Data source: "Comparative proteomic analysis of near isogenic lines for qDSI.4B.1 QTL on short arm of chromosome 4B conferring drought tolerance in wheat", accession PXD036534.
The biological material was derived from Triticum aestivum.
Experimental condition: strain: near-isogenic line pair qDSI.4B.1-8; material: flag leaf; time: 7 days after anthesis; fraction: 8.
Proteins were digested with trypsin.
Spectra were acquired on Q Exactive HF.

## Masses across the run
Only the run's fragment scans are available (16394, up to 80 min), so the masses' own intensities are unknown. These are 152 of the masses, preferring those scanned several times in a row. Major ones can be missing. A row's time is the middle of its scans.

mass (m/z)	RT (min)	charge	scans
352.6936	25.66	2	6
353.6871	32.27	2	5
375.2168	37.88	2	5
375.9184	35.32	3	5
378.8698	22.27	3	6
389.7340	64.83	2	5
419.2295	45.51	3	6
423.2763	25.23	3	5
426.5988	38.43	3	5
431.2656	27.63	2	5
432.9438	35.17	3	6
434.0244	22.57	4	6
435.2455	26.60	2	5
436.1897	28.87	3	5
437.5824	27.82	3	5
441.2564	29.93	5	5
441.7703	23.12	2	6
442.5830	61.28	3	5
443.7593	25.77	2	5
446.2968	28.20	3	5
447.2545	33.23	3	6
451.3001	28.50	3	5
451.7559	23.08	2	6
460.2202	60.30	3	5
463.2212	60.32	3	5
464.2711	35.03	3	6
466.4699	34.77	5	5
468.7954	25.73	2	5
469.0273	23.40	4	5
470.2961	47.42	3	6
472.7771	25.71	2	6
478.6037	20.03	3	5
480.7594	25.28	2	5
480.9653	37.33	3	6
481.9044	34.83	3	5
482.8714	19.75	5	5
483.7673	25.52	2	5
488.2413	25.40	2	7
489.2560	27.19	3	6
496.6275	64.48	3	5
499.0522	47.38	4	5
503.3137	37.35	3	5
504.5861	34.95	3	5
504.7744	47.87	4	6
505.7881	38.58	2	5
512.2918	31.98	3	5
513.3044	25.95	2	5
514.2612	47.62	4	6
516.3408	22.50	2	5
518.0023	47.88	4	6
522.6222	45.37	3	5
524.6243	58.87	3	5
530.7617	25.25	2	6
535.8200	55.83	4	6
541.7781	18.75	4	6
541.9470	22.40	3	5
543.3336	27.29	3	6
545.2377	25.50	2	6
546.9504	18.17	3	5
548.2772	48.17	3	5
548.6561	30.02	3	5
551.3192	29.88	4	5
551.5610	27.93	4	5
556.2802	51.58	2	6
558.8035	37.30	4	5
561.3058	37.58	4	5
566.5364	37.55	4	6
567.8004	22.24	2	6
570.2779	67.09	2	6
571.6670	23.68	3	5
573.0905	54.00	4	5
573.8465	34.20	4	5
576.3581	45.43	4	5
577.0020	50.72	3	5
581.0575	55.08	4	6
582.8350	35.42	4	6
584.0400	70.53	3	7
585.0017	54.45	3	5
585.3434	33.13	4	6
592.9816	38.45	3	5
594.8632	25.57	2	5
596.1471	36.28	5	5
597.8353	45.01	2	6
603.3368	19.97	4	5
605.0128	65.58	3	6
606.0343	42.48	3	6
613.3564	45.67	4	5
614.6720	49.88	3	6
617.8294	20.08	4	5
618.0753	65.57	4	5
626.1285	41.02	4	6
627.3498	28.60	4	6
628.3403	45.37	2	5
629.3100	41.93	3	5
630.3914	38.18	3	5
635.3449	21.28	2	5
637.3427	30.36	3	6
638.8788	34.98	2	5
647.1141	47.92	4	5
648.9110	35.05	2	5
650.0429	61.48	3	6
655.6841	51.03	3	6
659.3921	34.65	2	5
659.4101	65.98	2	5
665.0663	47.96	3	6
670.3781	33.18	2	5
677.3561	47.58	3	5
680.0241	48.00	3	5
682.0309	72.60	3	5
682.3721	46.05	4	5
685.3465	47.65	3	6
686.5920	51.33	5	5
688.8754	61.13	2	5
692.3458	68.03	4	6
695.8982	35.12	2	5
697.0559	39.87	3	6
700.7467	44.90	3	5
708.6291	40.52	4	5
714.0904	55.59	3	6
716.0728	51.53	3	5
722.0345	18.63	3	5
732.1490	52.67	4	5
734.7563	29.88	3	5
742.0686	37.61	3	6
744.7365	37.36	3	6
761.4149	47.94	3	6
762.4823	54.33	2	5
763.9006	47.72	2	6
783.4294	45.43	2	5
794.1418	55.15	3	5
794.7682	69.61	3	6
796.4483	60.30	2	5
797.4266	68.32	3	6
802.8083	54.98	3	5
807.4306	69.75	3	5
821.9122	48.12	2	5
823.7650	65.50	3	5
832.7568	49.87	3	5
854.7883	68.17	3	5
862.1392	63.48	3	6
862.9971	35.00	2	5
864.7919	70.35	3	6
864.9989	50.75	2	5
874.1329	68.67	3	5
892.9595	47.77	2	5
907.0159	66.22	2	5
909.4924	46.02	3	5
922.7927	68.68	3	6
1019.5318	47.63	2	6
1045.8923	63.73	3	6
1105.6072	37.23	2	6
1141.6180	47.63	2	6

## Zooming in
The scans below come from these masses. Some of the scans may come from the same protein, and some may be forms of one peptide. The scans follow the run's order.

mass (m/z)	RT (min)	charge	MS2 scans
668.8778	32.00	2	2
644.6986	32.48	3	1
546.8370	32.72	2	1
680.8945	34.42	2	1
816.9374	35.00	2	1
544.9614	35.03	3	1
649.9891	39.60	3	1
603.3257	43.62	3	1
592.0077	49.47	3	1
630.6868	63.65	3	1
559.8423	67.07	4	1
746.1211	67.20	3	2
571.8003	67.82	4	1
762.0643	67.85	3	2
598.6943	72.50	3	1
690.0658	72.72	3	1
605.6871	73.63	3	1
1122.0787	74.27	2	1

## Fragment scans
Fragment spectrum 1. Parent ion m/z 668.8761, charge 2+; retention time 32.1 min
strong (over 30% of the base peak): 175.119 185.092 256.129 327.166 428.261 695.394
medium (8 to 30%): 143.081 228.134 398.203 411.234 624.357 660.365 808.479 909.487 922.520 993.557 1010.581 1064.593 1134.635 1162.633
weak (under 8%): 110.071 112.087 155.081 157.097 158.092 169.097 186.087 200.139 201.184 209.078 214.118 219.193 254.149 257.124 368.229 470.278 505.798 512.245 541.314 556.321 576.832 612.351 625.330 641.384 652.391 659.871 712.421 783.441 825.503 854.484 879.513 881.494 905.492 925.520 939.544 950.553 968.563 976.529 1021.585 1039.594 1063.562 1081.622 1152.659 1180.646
Peak annotations: y1 +R 175.119; y4 +PGV 428.261; y6 +GR 641.384; y7 +A 712.421; y8 +L 825.503; y9 +N 939.544; y9++ 470.278; y10 +A 1010.581; y10++ 505.798; y11 +A 1081.622; y11++ 541.314; y12 +A 1152.659; y12++ 576.832; y13++ +A 612.351; b2 +(+42.01)-AA 185.092; b3 +A 256.129; b4 +A 327.166; b5 +A 398.203; b6 +N 512.245; b7 +L 625.330; b10 +AGR 909.487; b12 +PG 1063.562; b13 +V 1162.633; y1-NH3 158.092; y4-NH3 411.234; y6-NH3 624.357; y7-NH3 695.394; y8-NH3 808.479; y9-NH3 922.520; y10-NH3 993.557; y11-NH3 1064.593; a2 157.097; a3 228.134; a10 881.494; a13 1134.635; parent-H2O++ 659.871; parent-NH3++ 660.365; internal-AA 143.081; internal-PG 155.081; internal-AN 186.087; internal-AAA 214.118; internal-PGV 254.149; internal-AAN 257.124; imm. R-NH3 112.087
ID: (+42.01)-AAAAANLAGRPGVR, 99%
Source protein: Mitochondrial Rho GTPase (LOC123123401, A0A3B6N0W6)

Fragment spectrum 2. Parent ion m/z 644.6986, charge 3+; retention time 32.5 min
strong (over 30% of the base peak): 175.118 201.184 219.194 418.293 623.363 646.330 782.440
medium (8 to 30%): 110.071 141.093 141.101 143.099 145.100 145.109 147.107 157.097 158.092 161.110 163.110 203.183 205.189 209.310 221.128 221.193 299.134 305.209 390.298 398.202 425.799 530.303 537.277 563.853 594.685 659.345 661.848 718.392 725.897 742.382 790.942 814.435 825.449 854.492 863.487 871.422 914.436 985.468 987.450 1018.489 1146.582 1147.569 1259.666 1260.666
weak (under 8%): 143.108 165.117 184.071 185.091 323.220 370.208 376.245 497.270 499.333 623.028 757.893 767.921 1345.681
Peak annotations: y1 +R 175.118; y4 +QNL 530.303; y5 +E 659.345; y9++ 757.893; b1 +(+304.21)-I 418.293; b2++ +K(+304.21) 425.799; b3++ +F 499.333; b4++ +E 563.853; y1-NH3 158.092; y6-CH4SO 742.382; y7-CH4SO 871.422; y8-CH4SO 1018.489; y9-CH4SO++ 725.897; b8-NH3++ 814.435; a1 390.298; parent-CH4SO+++ 623.363; intact tag 305.209
ID: (+304.21)-IK(+304.21)FEM(+15.99)EQNLR, 99%
Source protein: Keratin, type I cytoskeletal 9 (KRT9, P35527, Homo sapiens) (or a close relative), a common contaminant

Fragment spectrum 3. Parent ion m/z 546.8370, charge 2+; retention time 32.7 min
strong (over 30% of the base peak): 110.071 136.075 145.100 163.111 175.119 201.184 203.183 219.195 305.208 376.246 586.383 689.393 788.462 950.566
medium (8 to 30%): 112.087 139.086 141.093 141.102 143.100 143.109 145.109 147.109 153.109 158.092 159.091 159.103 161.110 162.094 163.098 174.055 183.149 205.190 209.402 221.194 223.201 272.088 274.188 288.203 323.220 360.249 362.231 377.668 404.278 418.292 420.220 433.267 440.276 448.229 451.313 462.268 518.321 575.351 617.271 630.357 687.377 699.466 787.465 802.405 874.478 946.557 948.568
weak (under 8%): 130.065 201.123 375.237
Peak annotations: y1 +R 175.119; y2 +I 288.203; y3 +S 375.237; y4 +S 462.268; y5 +L 575.351; y6 +N 689.393; b1 +(+304.21)-V 404.278; b2 +N 518.321; y1-NH3 158.092; b5-H2O 787.465; imm. R-NH3 112.087
ID: (+304.21)-VNLSSIR, 99%
Source protein: Ribonuclease (A0A3B6JCE1)

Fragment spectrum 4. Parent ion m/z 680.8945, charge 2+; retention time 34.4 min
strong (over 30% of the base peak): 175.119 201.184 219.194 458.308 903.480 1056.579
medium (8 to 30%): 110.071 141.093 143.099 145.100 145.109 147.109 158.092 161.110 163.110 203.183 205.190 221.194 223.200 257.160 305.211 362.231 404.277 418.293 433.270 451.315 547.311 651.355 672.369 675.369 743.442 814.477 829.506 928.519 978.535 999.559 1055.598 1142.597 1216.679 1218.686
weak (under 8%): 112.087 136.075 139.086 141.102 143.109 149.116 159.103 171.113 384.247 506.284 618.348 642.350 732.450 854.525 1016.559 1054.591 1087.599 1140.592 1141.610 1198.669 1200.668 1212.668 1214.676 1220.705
Peak annotations: y1 +R 175.119; y4 +IAV 458.308; y7 +GLD 743.442; y8 +A 814.477; y9 +N 928.519; y10 +A 999.559; b1 +(+304.21)-G 362.231; b2 +A 433.270; b3 +N 547.311; b4 +A 618.348; b5 +G 675.369; b7 +LD 903.480; b8 +I 1016.559; b9 +A 1087.599; y1-NH3 158.092; y2-NH3 257.160; imm. R-NH3 112.087; intact tag 305.211
ID: (+304.21)-GANAGLDIAVR, 99%
Source protein: L-ascorbate peroxidase (A0A3B6AR02)

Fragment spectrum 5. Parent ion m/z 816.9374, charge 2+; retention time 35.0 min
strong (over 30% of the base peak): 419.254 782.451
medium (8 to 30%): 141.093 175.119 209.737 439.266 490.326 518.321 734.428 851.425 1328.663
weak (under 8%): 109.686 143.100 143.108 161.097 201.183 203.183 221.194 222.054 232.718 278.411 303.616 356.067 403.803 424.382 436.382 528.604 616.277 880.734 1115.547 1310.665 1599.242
Peak annotations: y1 +R 175.119; y8 782.451; y11 +MSD 1115.547; b1 +(+304.21)-N 419.254; b2 +V 518.321; b5 +MSD 851.425; y4-NH3 439.266; a2 490.326
ID: (+304.21)-NVMSDPSAAPLAR, 70%; something unlisted, 30%
Source protein: Uncharacterized protein (CAMPLR22A2D_LOCUS529, A0A7H4LBE9), if the peptide is right

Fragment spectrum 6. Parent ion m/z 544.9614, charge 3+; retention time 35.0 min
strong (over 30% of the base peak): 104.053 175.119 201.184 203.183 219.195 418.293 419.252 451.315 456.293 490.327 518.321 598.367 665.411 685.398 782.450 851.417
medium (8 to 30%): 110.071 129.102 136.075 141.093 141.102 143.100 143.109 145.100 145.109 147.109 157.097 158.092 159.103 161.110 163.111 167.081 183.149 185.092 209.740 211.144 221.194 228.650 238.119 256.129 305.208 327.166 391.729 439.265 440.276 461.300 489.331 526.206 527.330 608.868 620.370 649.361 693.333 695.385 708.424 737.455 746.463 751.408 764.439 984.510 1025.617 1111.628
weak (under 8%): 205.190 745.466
Peak annotations: y1 +R 175.119; y4 +PLA 456.293; y4++ 228.650; y5 +A 527.330; y6 +A 598.367; y7 +S 685.398; y8 +P 782.450; y8++ 391.729; y10 +SD 984.510; b1 +(+304.21)-N 419.252; b2 +V 518.321; b3 +M 649.361; b5 +SD 851.417; y1-NH3 158.092; y4-NH3 439.265; y8-H2O 764.439; a2 490.327; internal-PS-CO 157.097; internal-PS-H2O 167.081; internal-PL-CO 183.149; internal-PS 185.092; internal-PL 211.144; internal-PSA-H2O 238.119; internal-PSA 256.129; internal-PSAA 327.166; imm. M 104.053
ID: (+304.21)-NVMSDPSAAPLAR, 99%
Source protein: Uncharacterized protein (CAMPLR22A2D_LOCUS529, A0A7H4LBE9)

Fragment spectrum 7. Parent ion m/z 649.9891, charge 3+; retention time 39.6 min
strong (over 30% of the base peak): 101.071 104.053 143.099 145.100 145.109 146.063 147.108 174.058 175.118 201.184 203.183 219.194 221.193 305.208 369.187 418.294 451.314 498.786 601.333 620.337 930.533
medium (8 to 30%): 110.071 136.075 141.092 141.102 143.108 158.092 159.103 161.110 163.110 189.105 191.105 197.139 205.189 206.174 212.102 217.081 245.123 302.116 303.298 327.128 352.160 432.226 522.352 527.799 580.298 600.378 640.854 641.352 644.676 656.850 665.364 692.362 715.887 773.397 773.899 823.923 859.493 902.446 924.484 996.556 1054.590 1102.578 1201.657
Peak annotations: y1 +R 175.118; y7 1054.590; y7++ 527.799; y8 +F 1201.657; y8++ 601.333; y9++ +Q 665.364; y10++ +T 715.887; y11++ +D 773.397; y12++ +T 823.923; b1 +(+42.01)-M 174.058; b2 +Q 302.116; y1-NH3 158.092; y9-NH3++ 656.850; a1 146.063; imm. Q 101.071; imm. M 104.053; intact tag 305.208; y11++ M+1 773.899
ID: (+42.01)-MQTDTQFSSAAMK(+304.21)R, 99%
Source protein: NPH3 domain-containing protein (CFC21_062603, A0A9R1GYD8)

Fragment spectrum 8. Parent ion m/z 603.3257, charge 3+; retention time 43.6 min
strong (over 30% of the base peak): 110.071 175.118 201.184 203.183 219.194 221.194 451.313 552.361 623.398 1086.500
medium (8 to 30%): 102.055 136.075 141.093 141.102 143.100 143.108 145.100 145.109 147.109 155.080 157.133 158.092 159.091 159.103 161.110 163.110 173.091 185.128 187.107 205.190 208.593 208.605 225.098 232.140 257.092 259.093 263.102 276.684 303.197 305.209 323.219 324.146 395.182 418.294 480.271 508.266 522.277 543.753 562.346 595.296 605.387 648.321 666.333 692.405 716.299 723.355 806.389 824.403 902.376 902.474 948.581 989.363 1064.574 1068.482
Peak annotations: y1 +K(+304.21) 451.313; y2 +T 552.361; y2++ 276.684; y3 +A 623.398; b2 +LA 185.128; b4 +WH 508.266; b5 +S 595.296; b6 +A 666.333; b7 +G 723.355; b8 +T 824.403; b10 +FD 1086.500; b10++ 543.753; y3-H2O 605.387; y3-H2O++ 303.197; b6-H2O 648.321; b8-H2O 806.389; b10-H2O 1068.482; a2 157.133; a4 480.271; internal-AT-H2O 155.080; internal-AT 173.091; internal-HS 225.098; internal-FD 263.102; internal-WH 324.146; internal-AWH 395.182; imm. H 110.071; imm. W 159.091; intact tag 305.209
ID: LAWHSAGTFDVATK(+304.21), 99%
Source protein: L-ascorbate peroxidase (A0A3B6AR02)

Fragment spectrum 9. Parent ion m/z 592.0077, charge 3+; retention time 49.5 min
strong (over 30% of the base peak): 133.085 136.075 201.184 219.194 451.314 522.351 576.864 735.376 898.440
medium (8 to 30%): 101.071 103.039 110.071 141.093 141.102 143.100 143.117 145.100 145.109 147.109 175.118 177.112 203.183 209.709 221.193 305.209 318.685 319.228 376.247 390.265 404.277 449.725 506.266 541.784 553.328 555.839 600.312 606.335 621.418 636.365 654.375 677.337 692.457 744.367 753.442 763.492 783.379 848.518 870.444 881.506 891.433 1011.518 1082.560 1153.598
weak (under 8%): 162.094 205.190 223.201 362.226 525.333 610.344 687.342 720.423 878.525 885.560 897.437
Peak annotations: y1 +K(+304.21) 451.314; y2 +A 522.351; y3 +V 621.418; y4 +A 692.457; y5 +A 763.492; b1 +(+304.21)-V 404.277; b3 +SD 606.335; b4 +E 735.376; b5 +Y 898.440; b6 +L 1011.518; b7 +A 1082.560; b8 +A 1153.598; a5 870.444; imm. Y 136.075; intact tag 305.209
ID: (+304.21)-VSDEYLAAVAK(+304.21), 99%
Source protein: L-ascorbate peroxidase (A0A3B6AR02)

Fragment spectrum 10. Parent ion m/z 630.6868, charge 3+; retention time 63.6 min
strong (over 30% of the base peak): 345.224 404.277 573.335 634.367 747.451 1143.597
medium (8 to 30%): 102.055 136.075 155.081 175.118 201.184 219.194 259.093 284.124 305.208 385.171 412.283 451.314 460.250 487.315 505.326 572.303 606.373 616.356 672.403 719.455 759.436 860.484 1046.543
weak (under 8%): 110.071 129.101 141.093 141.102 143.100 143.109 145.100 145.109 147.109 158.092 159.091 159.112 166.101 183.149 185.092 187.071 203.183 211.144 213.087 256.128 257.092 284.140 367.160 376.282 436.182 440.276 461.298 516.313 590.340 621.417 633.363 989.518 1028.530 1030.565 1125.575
Peak annotations: y1 +R 175.118; y3 +AV 345.224; y4 +D 460.250; y5 +L 573.335; y6 +V 672.403; y7 +S 759.436; y8 +T 860.484; y9 +E 989.518; y10 +G 1046.543; y11 +P 1143.597; y11++ 572.303; b1 +(+304.21)-V 404.277; b2 +T 505.326; b3 +E 634.367; b4 +I 747.451; b7 +PGE 1030.565; y1-NH3 158.092; y10-H2O 1028.530; y11-H2O 1125.575; b2-H2O 487.315; b3-H2O 616.356; a1 376.282; a3 606.373; a4 719.455; internal-PG 155.081; internal-IP-CO 183.149; internal-GE 187.071; internal-IP 211.144; internal-PGE 284.124; internal-PGET 385.171; imm. E 102.055
ID: (+304.21)-VTEIPGETSVLDAVR, 99%
Source protein: CBS domain-containing protein (LOC123188025, A0A3B6AV40)

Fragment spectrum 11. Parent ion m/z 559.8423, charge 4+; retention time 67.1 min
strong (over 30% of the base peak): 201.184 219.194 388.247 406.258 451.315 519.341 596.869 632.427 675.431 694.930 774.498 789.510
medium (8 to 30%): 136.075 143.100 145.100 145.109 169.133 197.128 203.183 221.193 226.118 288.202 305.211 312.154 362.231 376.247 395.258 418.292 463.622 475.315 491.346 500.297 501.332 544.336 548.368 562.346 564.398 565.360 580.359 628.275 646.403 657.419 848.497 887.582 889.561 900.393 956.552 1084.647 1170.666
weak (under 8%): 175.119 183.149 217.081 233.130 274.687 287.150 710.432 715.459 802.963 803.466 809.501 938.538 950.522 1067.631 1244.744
Peak annotations: y1 +K(+304.21) 451.315; y2 +E 580.359; y5 +PLV 889.561; y7++ +FR 596.869; y8++ +V 646.403; y9++ +P 694.930; y9+++ 463.622; y11++ +TD 802.963; b1 +(+304.21)-T 406.258; b2 +L 519.341; b3 +L 632.427; b5 +TD 848.497; y2-H2O 562.346; y4-H2O 774.498; y4-NH3++ 388.247; b2-H2O 501.332; b4-H2O 715.459; a2 491.346; internal-PV-CO 169.133; internal-PV 197.128; internal-TD 217.081; internal-DPV 312.154; internal-PVFR 500.297; internal-PVFRPL 710.432; intact tag 305.211; y11++ M+1 803.466
ID: (+304.21)-TLLTDPVFRPLVEK(+304.21), 99%
Source protein: a variant or close relative of L-ascorbate peroxidase (A0A3B6AR02)

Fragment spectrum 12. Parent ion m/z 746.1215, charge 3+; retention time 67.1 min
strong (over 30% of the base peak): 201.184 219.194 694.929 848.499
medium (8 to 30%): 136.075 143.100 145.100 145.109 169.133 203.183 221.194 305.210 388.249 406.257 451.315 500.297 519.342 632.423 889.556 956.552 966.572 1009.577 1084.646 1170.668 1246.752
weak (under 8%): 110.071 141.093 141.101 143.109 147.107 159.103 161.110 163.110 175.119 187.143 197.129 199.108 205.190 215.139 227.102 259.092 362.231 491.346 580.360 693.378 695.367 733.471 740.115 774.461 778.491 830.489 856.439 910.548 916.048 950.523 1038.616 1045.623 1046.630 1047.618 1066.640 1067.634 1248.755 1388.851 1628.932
Same neutral mass as scan 11, in a different charge state and at about the same time. The peaks in common include scan 11's b1, b2, b3, b5, y1, y2, y5 and y9++.
Peak annotations: y1 +K(+304.21) 451.315; y2 +E 580.360; y5 +PLV 889.556; y9 1388.851; y9++ 694.929; y13++ 916.048; b1 +(+304.21)-T 406.257; b2 +L 519.342; b3 +L 632.423; b4 +T 733.471; b5 +D 848.499; y4-NH3++ 388.249; b5-H2O 830.489; a2 491.346; parent-H2O+++ 740.115; internal-PVFR 500.297; intact tag 305.210
ID: (+304.21)-TLLTDPVFRPLVEK(+304.21), 99%
Source protein: a variant or close relative of L-ascorbate peroxidase (A0A3B6AR02)

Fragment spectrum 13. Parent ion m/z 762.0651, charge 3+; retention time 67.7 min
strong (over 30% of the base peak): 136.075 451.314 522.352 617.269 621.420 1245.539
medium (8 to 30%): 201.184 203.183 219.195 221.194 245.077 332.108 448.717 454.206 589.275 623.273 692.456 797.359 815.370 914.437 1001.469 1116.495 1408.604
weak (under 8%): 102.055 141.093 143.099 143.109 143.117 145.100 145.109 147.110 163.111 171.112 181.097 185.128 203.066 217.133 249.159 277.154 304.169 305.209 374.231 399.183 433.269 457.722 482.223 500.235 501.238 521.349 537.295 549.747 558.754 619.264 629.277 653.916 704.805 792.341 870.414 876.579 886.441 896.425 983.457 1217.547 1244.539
Relative to scan 9, the neutral mass is about 510.17 Da heavier. The peaks in common include scan 9's y1, y2, y3 and y4. Moved by the same mass: scan 9's b1 to 914.437 (b5 here), b3 to 1116.495 (b7 here), b4 to 1245.539 (b8 here), b5 to 1408.604 (b9 here).
Peak annotations: y1 +K(+304.21) 451.314; y2 +A 522.352; y3 +V 621.420; y4 +A 692.456; y6 +LA 876.579; b1 +(+304.21)-C(+45.99) 454.206; b2 +Y 617.269; b4 +PT 815.370; b5 +V 914.437; b6 +S 1001.469; b7 +D 1116.495; b8 +E 1245.539; b9 +Y 1408.604; b4-H2O 797.359; b5-H2O 896.425; b6-H2O 983.457; a2 589.275; a5 886.441; a8 1217.547; internal-AV-CO 143.117; internal-AV 171.112; internal-LA 185.128; internal-SD 203.066; internal-DE 245.077; internal-YL-CO 249.159; internal-YL 277.154; internal-SDE 332.108; internal-PTVSD 500.235; internal-PTVSDE 629.277; imm. E 102.055; imm. Y 136.075; intact tag 305.209
ID: (+304.21)-C(+45.99)YPTVSDEYLAAVAK(+304.21), 99%
Source protein: L-ascorbate peroxidase (A0A3B6AR02)

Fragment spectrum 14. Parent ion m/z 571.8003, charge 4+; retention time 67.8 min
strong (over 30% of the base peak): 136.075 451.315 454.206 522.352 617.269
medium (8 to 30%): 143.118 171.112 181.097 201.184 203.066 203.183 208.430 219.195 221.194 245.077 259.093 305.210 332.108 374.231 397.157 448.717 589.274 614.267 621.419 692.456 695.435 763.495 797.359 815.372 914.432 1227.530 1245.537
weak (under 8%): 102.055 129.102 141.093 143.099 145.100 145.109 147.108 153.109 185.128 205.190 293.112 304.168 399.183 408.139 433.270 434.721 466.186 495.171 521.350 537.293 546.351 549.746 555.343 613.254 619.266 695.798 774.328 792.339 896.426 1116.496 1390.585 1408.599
The same neutral mass as scan 13, at another charge and at about the same time. Recurring here: that scan's b5, b7, b8, b9, y1, y2, y3 and y4.
Peak annotations: y1 +K(+304.21) 451.315; y2 +A 522.352; y3 +V 621.419; y4 +A 692.456; y5 +A 763.495; b1 +(+304.21)-C(+45.99) 454.206; b2 +Y 617.269; b4 +PT 815.372; b5 +V 914.432; b7 +SD 1116.496; b8 +E 1245.537; b9 +Y 1408.599; b4-H2O 797.359; b5-H2O 896.426; b8-H2O 1227.530; b9-H2O 1390.585; a2 589.274; internal-AV-CO 143.118; internal-AV 171.112; internal-LA 185.128; internal-SD 203.066; internal-DE 245.077; internal-EY 293.112; internal-SDE 332.108; internal-DEY 408.139; internal-SDEY 495.171; imm. E 102.055; imm. Y 136.075; intact tag 305.210
ID: (+304.21)-C(+45.99)YPTVSDEYLAAVAK(+304.21), 99%
Source protein: L-ascorbate peroxidase (A0A3B6AR02)

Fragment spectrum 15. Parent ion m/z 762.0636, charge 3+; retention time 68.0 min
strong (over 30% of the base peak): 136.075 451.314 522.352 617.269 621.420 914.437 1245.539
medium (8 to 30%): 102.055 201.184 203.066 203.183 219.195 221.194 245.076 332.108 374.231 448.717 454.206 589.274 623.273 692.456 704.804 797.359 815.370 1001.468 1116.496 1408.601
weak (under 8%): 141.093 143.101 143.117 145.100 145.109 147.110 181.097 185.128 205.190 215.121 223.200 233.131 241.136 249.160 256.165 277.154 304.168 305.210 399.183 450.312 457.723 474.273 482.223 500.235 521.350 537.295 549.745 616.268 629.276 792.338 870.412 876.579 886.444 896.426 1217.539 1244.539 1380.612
The same neutral mass as scan 14, at another charge and at about the same time. Recurring here: that scan's b5, b7, b8, b9, y1, y2, y3 and y4.
Peak annotations: y1 +K(+304.21) 451.314; y2 +A 522.352; y3 +V 621.420; y4 +A 692.456; y6 +LA 876.579; b1 +(+304.21)-C(+45.99) 454.206; b2 +Y 617.269; b4 +PT 815.370; b5 +V 914.437; b6 +S 1001.468; b7 +D 1116.496; b8 +E 1245.539; b9 +Y 1408.601; b4-H2O 797.359; b5-H2O 896.426; a2 589.274; a5 886.444; a8 1217.539; a9 1380.612; internal-LA 185.128; internal-SD 203.066; internal-DE 245.076; internal-YL-CO 249.160; internal-LAA 256.165; internal-YL 277.154; internal-SDE 332.108; internal-PTVSD 500.235; internal-PTVSDE 629.276; imm. E 102.055; imm. Y 136.075; intact tag 305.210
ID: (+304.21)-C(+45.99)YPTVSDEYLAAVAK(+304.21), 99%
Source protein: L-ascorbate peroxidase (A0A3B6AR02)

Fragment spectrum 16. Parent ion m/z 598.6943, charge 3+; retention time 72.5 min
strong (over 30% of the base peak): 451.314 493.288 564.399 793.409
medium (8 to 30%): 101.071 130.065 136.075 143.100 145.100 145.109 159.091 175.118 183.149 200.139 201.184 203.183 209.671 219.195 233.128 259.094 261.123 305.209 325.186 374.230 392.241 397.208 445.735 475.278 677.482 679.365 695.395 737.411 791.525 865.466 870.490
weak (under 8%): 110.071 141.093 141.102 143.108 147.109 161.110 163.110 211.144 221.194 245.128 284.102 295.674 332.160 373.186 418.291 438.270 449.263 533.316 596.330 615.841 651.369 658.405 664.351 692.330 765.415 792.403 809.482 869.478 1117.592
Peak annotations: y1 +K(+304.21) 451.314; y2 +I 564.399; y3 +L 677.482; y4 +N 791.525; b1 +(+304.21)-S 392.241; b2 +T 493.288; b3 +W 679.365; b4 +N 793.409; b7 +PLN 1117.592; b2-H2O 475.278; a3 651.369; a4 765.415; internal-PL-CO 183.149; internal-PL 211.144; internal-NPL 325.186; internal-PLNL 438.270; imm. W 159.091; intact tag 305.209
ID: (+304.21)-STWNPLNLIK(+304.21), 99%
Source protein: DEP domain-containing protein (CFC21_096830, A0A9R1MYW0)

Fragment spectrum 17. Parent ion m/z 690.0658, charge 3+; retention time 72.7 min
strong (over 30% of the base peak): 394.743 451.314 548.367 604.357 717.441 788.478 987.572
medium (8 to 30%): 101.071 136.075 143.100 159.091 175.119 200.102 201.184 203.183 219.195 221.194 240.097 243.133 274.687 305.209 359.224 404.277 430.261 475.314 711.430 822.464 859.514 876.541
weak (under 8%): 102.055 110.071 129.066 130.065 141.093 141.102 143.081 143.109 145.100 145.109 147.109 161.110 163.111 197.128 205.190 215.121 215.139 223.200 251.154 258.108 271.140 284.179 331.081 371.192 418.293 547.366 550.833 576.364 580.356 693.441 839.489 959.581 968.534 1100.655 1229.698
Peak annotations: y1 +K(+304.21) 451.314; y2 +P 548.367; y2++ 274.687; y3 +Y 711.430; y4 +Q 839.489; y5 +E 968.534; b1 +(+304.21)-V 404.277; b2 +A 475.314; b3 +E 604.357; b4 +I 717.441; b5 +A 788.478; b6 +A 859.514; b7 +Q 987.572; b8 +L 1100.655; b9 +E 1229.698; y4-NH3 822.464; a3 576.364; a7 959.581; internal-AA 143.081; internal-AQ 200.102; internal-EI-CO 215.139; internal-EQ-H2O 240.097; internal-EI 243.133; internal-EQ 258.108; internal-AAQ 271.140; internal-QLE 371.192; imm. Q 101.071; imm. E 102.055; imm. Y 136.075; intact tag 305.209
ID: (+304.21)-VAEIAAQLEQYPK(+304.21), 99%
Source protein: Alpha-soluble NSF attachment protein (CFC21_102855, A0A9R1N5M5)

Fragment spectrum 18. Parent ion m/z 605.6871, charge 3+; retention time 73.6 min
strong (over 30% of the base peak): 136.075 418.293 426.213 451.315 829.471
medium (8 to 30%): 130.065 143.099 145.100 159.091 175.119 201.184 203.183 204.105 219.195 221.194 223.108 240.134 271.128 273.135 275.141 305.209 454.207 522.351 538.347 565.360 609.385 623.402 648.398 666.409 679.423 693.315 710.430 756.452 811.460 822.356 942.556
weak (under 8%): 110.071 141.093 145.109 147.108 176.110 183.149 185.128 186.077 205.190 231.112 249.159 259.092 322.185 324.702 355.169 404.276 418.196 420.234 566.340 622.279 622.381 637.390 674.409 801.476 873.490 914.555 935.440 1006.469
Peak annotations: y1 +K(+304.21) 451.315; y2 +A 522.351; y3 +T 623.402; y4 +S 710.430; y5 +Y 873.490; b1 +(+304.21)-I 418.293; b2 +F 565.360; b3 +T 666.409; b4 +Y 829.471; b5 +L 942.556; b3-H2O 648.398; b4-H2O 811.460; a4 801.476; a5 914.555; imm. Y 136.075; intact tag 305.209
ID: (+304.21)-IFTYLYSTAK(+304.21), 99%
Source protein: Protein-serine/threonine kinase (CAMPLR22A2D_LOCUS1378, A0A9R1JF29)

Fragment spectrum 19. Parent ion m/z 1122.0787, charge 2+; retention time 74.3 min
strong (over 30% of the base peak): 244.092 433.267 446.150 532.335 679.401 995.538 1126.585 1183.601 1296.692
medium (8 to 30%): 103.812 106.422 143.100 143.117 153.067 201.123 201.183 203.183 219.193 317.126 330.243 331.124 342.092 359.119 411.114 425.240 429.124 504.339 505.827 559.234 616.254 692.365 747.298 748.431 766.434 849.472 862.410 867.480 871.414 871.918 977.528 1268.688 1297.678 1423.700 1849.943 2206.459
Peak annotations: b1 +(+304.21)-Q 433.267; b2 +V 532.335; b3 +F 679.401; b4 +S 766.434; b5 +T 867.480; b6 +Q 995.538; b7 +M 1126.585; b8 +G 1183.601; b9 +L 1296.692; y2-H2O 201.123; b4-H2O 748.431; b5-H2O 849.472; b6-H2O 977.528; a2 504.339; a9 1268.688; internal-DQ 244.092; internal-QMG 317.126; internal-SDQ 331.124; internal-DQD 359.119; internal-SDQD 446.150
ID: (+304.21)-QVFSTQMGLSDQDIVALS, 99%
Source protein: L-ascorbate peroxidase (A0A3B6AR02)

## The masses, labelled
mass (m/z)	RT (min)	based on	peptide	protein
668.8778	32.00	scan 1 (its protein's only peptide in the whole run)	(+42.01)-AAAAANLAGRPGVR	Mitochondrial Rho GTPase (A0A3B6N0W6) (rests on one peptide)
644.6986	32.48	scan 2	(+304.21)-IK(+304.21)FEM(+15.99)EQNLR	KRT9 of Homo sapiens (or a close relative), a contaminant
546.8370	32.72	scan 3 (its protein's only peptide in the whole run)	(+304.21)-VNLSSIR	Ribonuclease (A0A3B6JCE1) (rests on one peptide)
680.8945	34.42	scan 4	(+304.21)-GANAGLDIAVR	L-ascorbate peroxidase (A0A3B6AR02)
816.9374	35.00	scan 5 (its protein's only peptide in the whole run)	(+304.21)-NVMSDPSAAPLAR (uncertain)	Uncharacterized protein (A0A7H4LBE9), if the peptide is right (rests on one peptide)
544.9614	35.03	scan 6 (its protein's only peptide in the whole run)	(+304.21)-NVMSDPSAAPLAR	Uncharacterized protein (A0A7H4LBE9) (rests on one peptide)
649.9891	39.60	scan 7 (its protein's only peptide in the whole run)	(+42.01)-MQTDTQFSSAAMK(+304.21)R	NPH3 domain-containing protein (A0A9R1GYD8) (rests on one peptide)
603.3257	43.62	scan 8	LAWHSAGTFDVATK(+304.21)	L-ascorbate peroxidase (A0A3B6AR02)
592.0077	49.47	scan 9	(+304.21)-VSDEYLAAVAK(+304.21)	L-ascorbate peroxidase (A0A3B6AR02)
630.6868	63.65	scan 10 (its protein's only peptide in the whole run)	(+304.21)-VTEIPGETSVLDAVR	CBS domain-containing protein (A0A3B6AV40) (rests on one peptide)
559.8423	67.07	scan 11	(+304.21)-TLLTDPVFRPLVEK(+304.21)	a variant or close relative of L-ascorbate peroxidase (A0A3B6AR02)
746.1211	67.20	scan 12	(+304.21)-TLLTDPVFRPLVEK(+304.21)	a variant or close relative of L-ascorbate peroxidase (A0A3B6AR02)
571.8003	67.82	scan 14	(+304.21)-C(+45.99)YPTVSDEYLAAVAK(+304.21)	L-ascorbate peroxidase (A0A3B6AR02)
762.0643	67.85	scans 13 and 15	(+304.21)-C(+45.99)YPTVSDEYLAAVAK(+304.21)	L-ascorbate peroxidase (A0A3B6AR02)
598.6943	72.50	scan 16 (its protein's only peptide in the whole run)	(+304.21)-STWNPLNLIK(+304.21)	DEP domain-containing protein (A0A9R1MYW0) (rests on one peptide)
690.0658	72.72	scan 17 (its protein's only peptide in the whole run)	(+304.21)-VAEIAAQLEQYPK(+304.21)	Alpha-soluble NSF attachment protein (A0A9R1N5M5) (rests on one peptide)
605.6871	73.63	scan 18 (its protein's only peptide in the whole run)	(+304.21)-IFTYLYSTAK(+304.21)	Protein-serine/threonine kinase (A0A9R1JF29) (rests on one peptide)
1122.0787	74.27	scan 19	(+304.21)-QVFSTQMGLSDQDIVALS	L-ascorbate peroxidase (A0A3B6AR02)

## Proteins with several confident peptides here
- Scans 4, 8, 9, 11, 12, 13, 14, 15 and 19: 6 peptides of L-ascorbate peroxidase (A0A3B6AR02) or of its close relatives.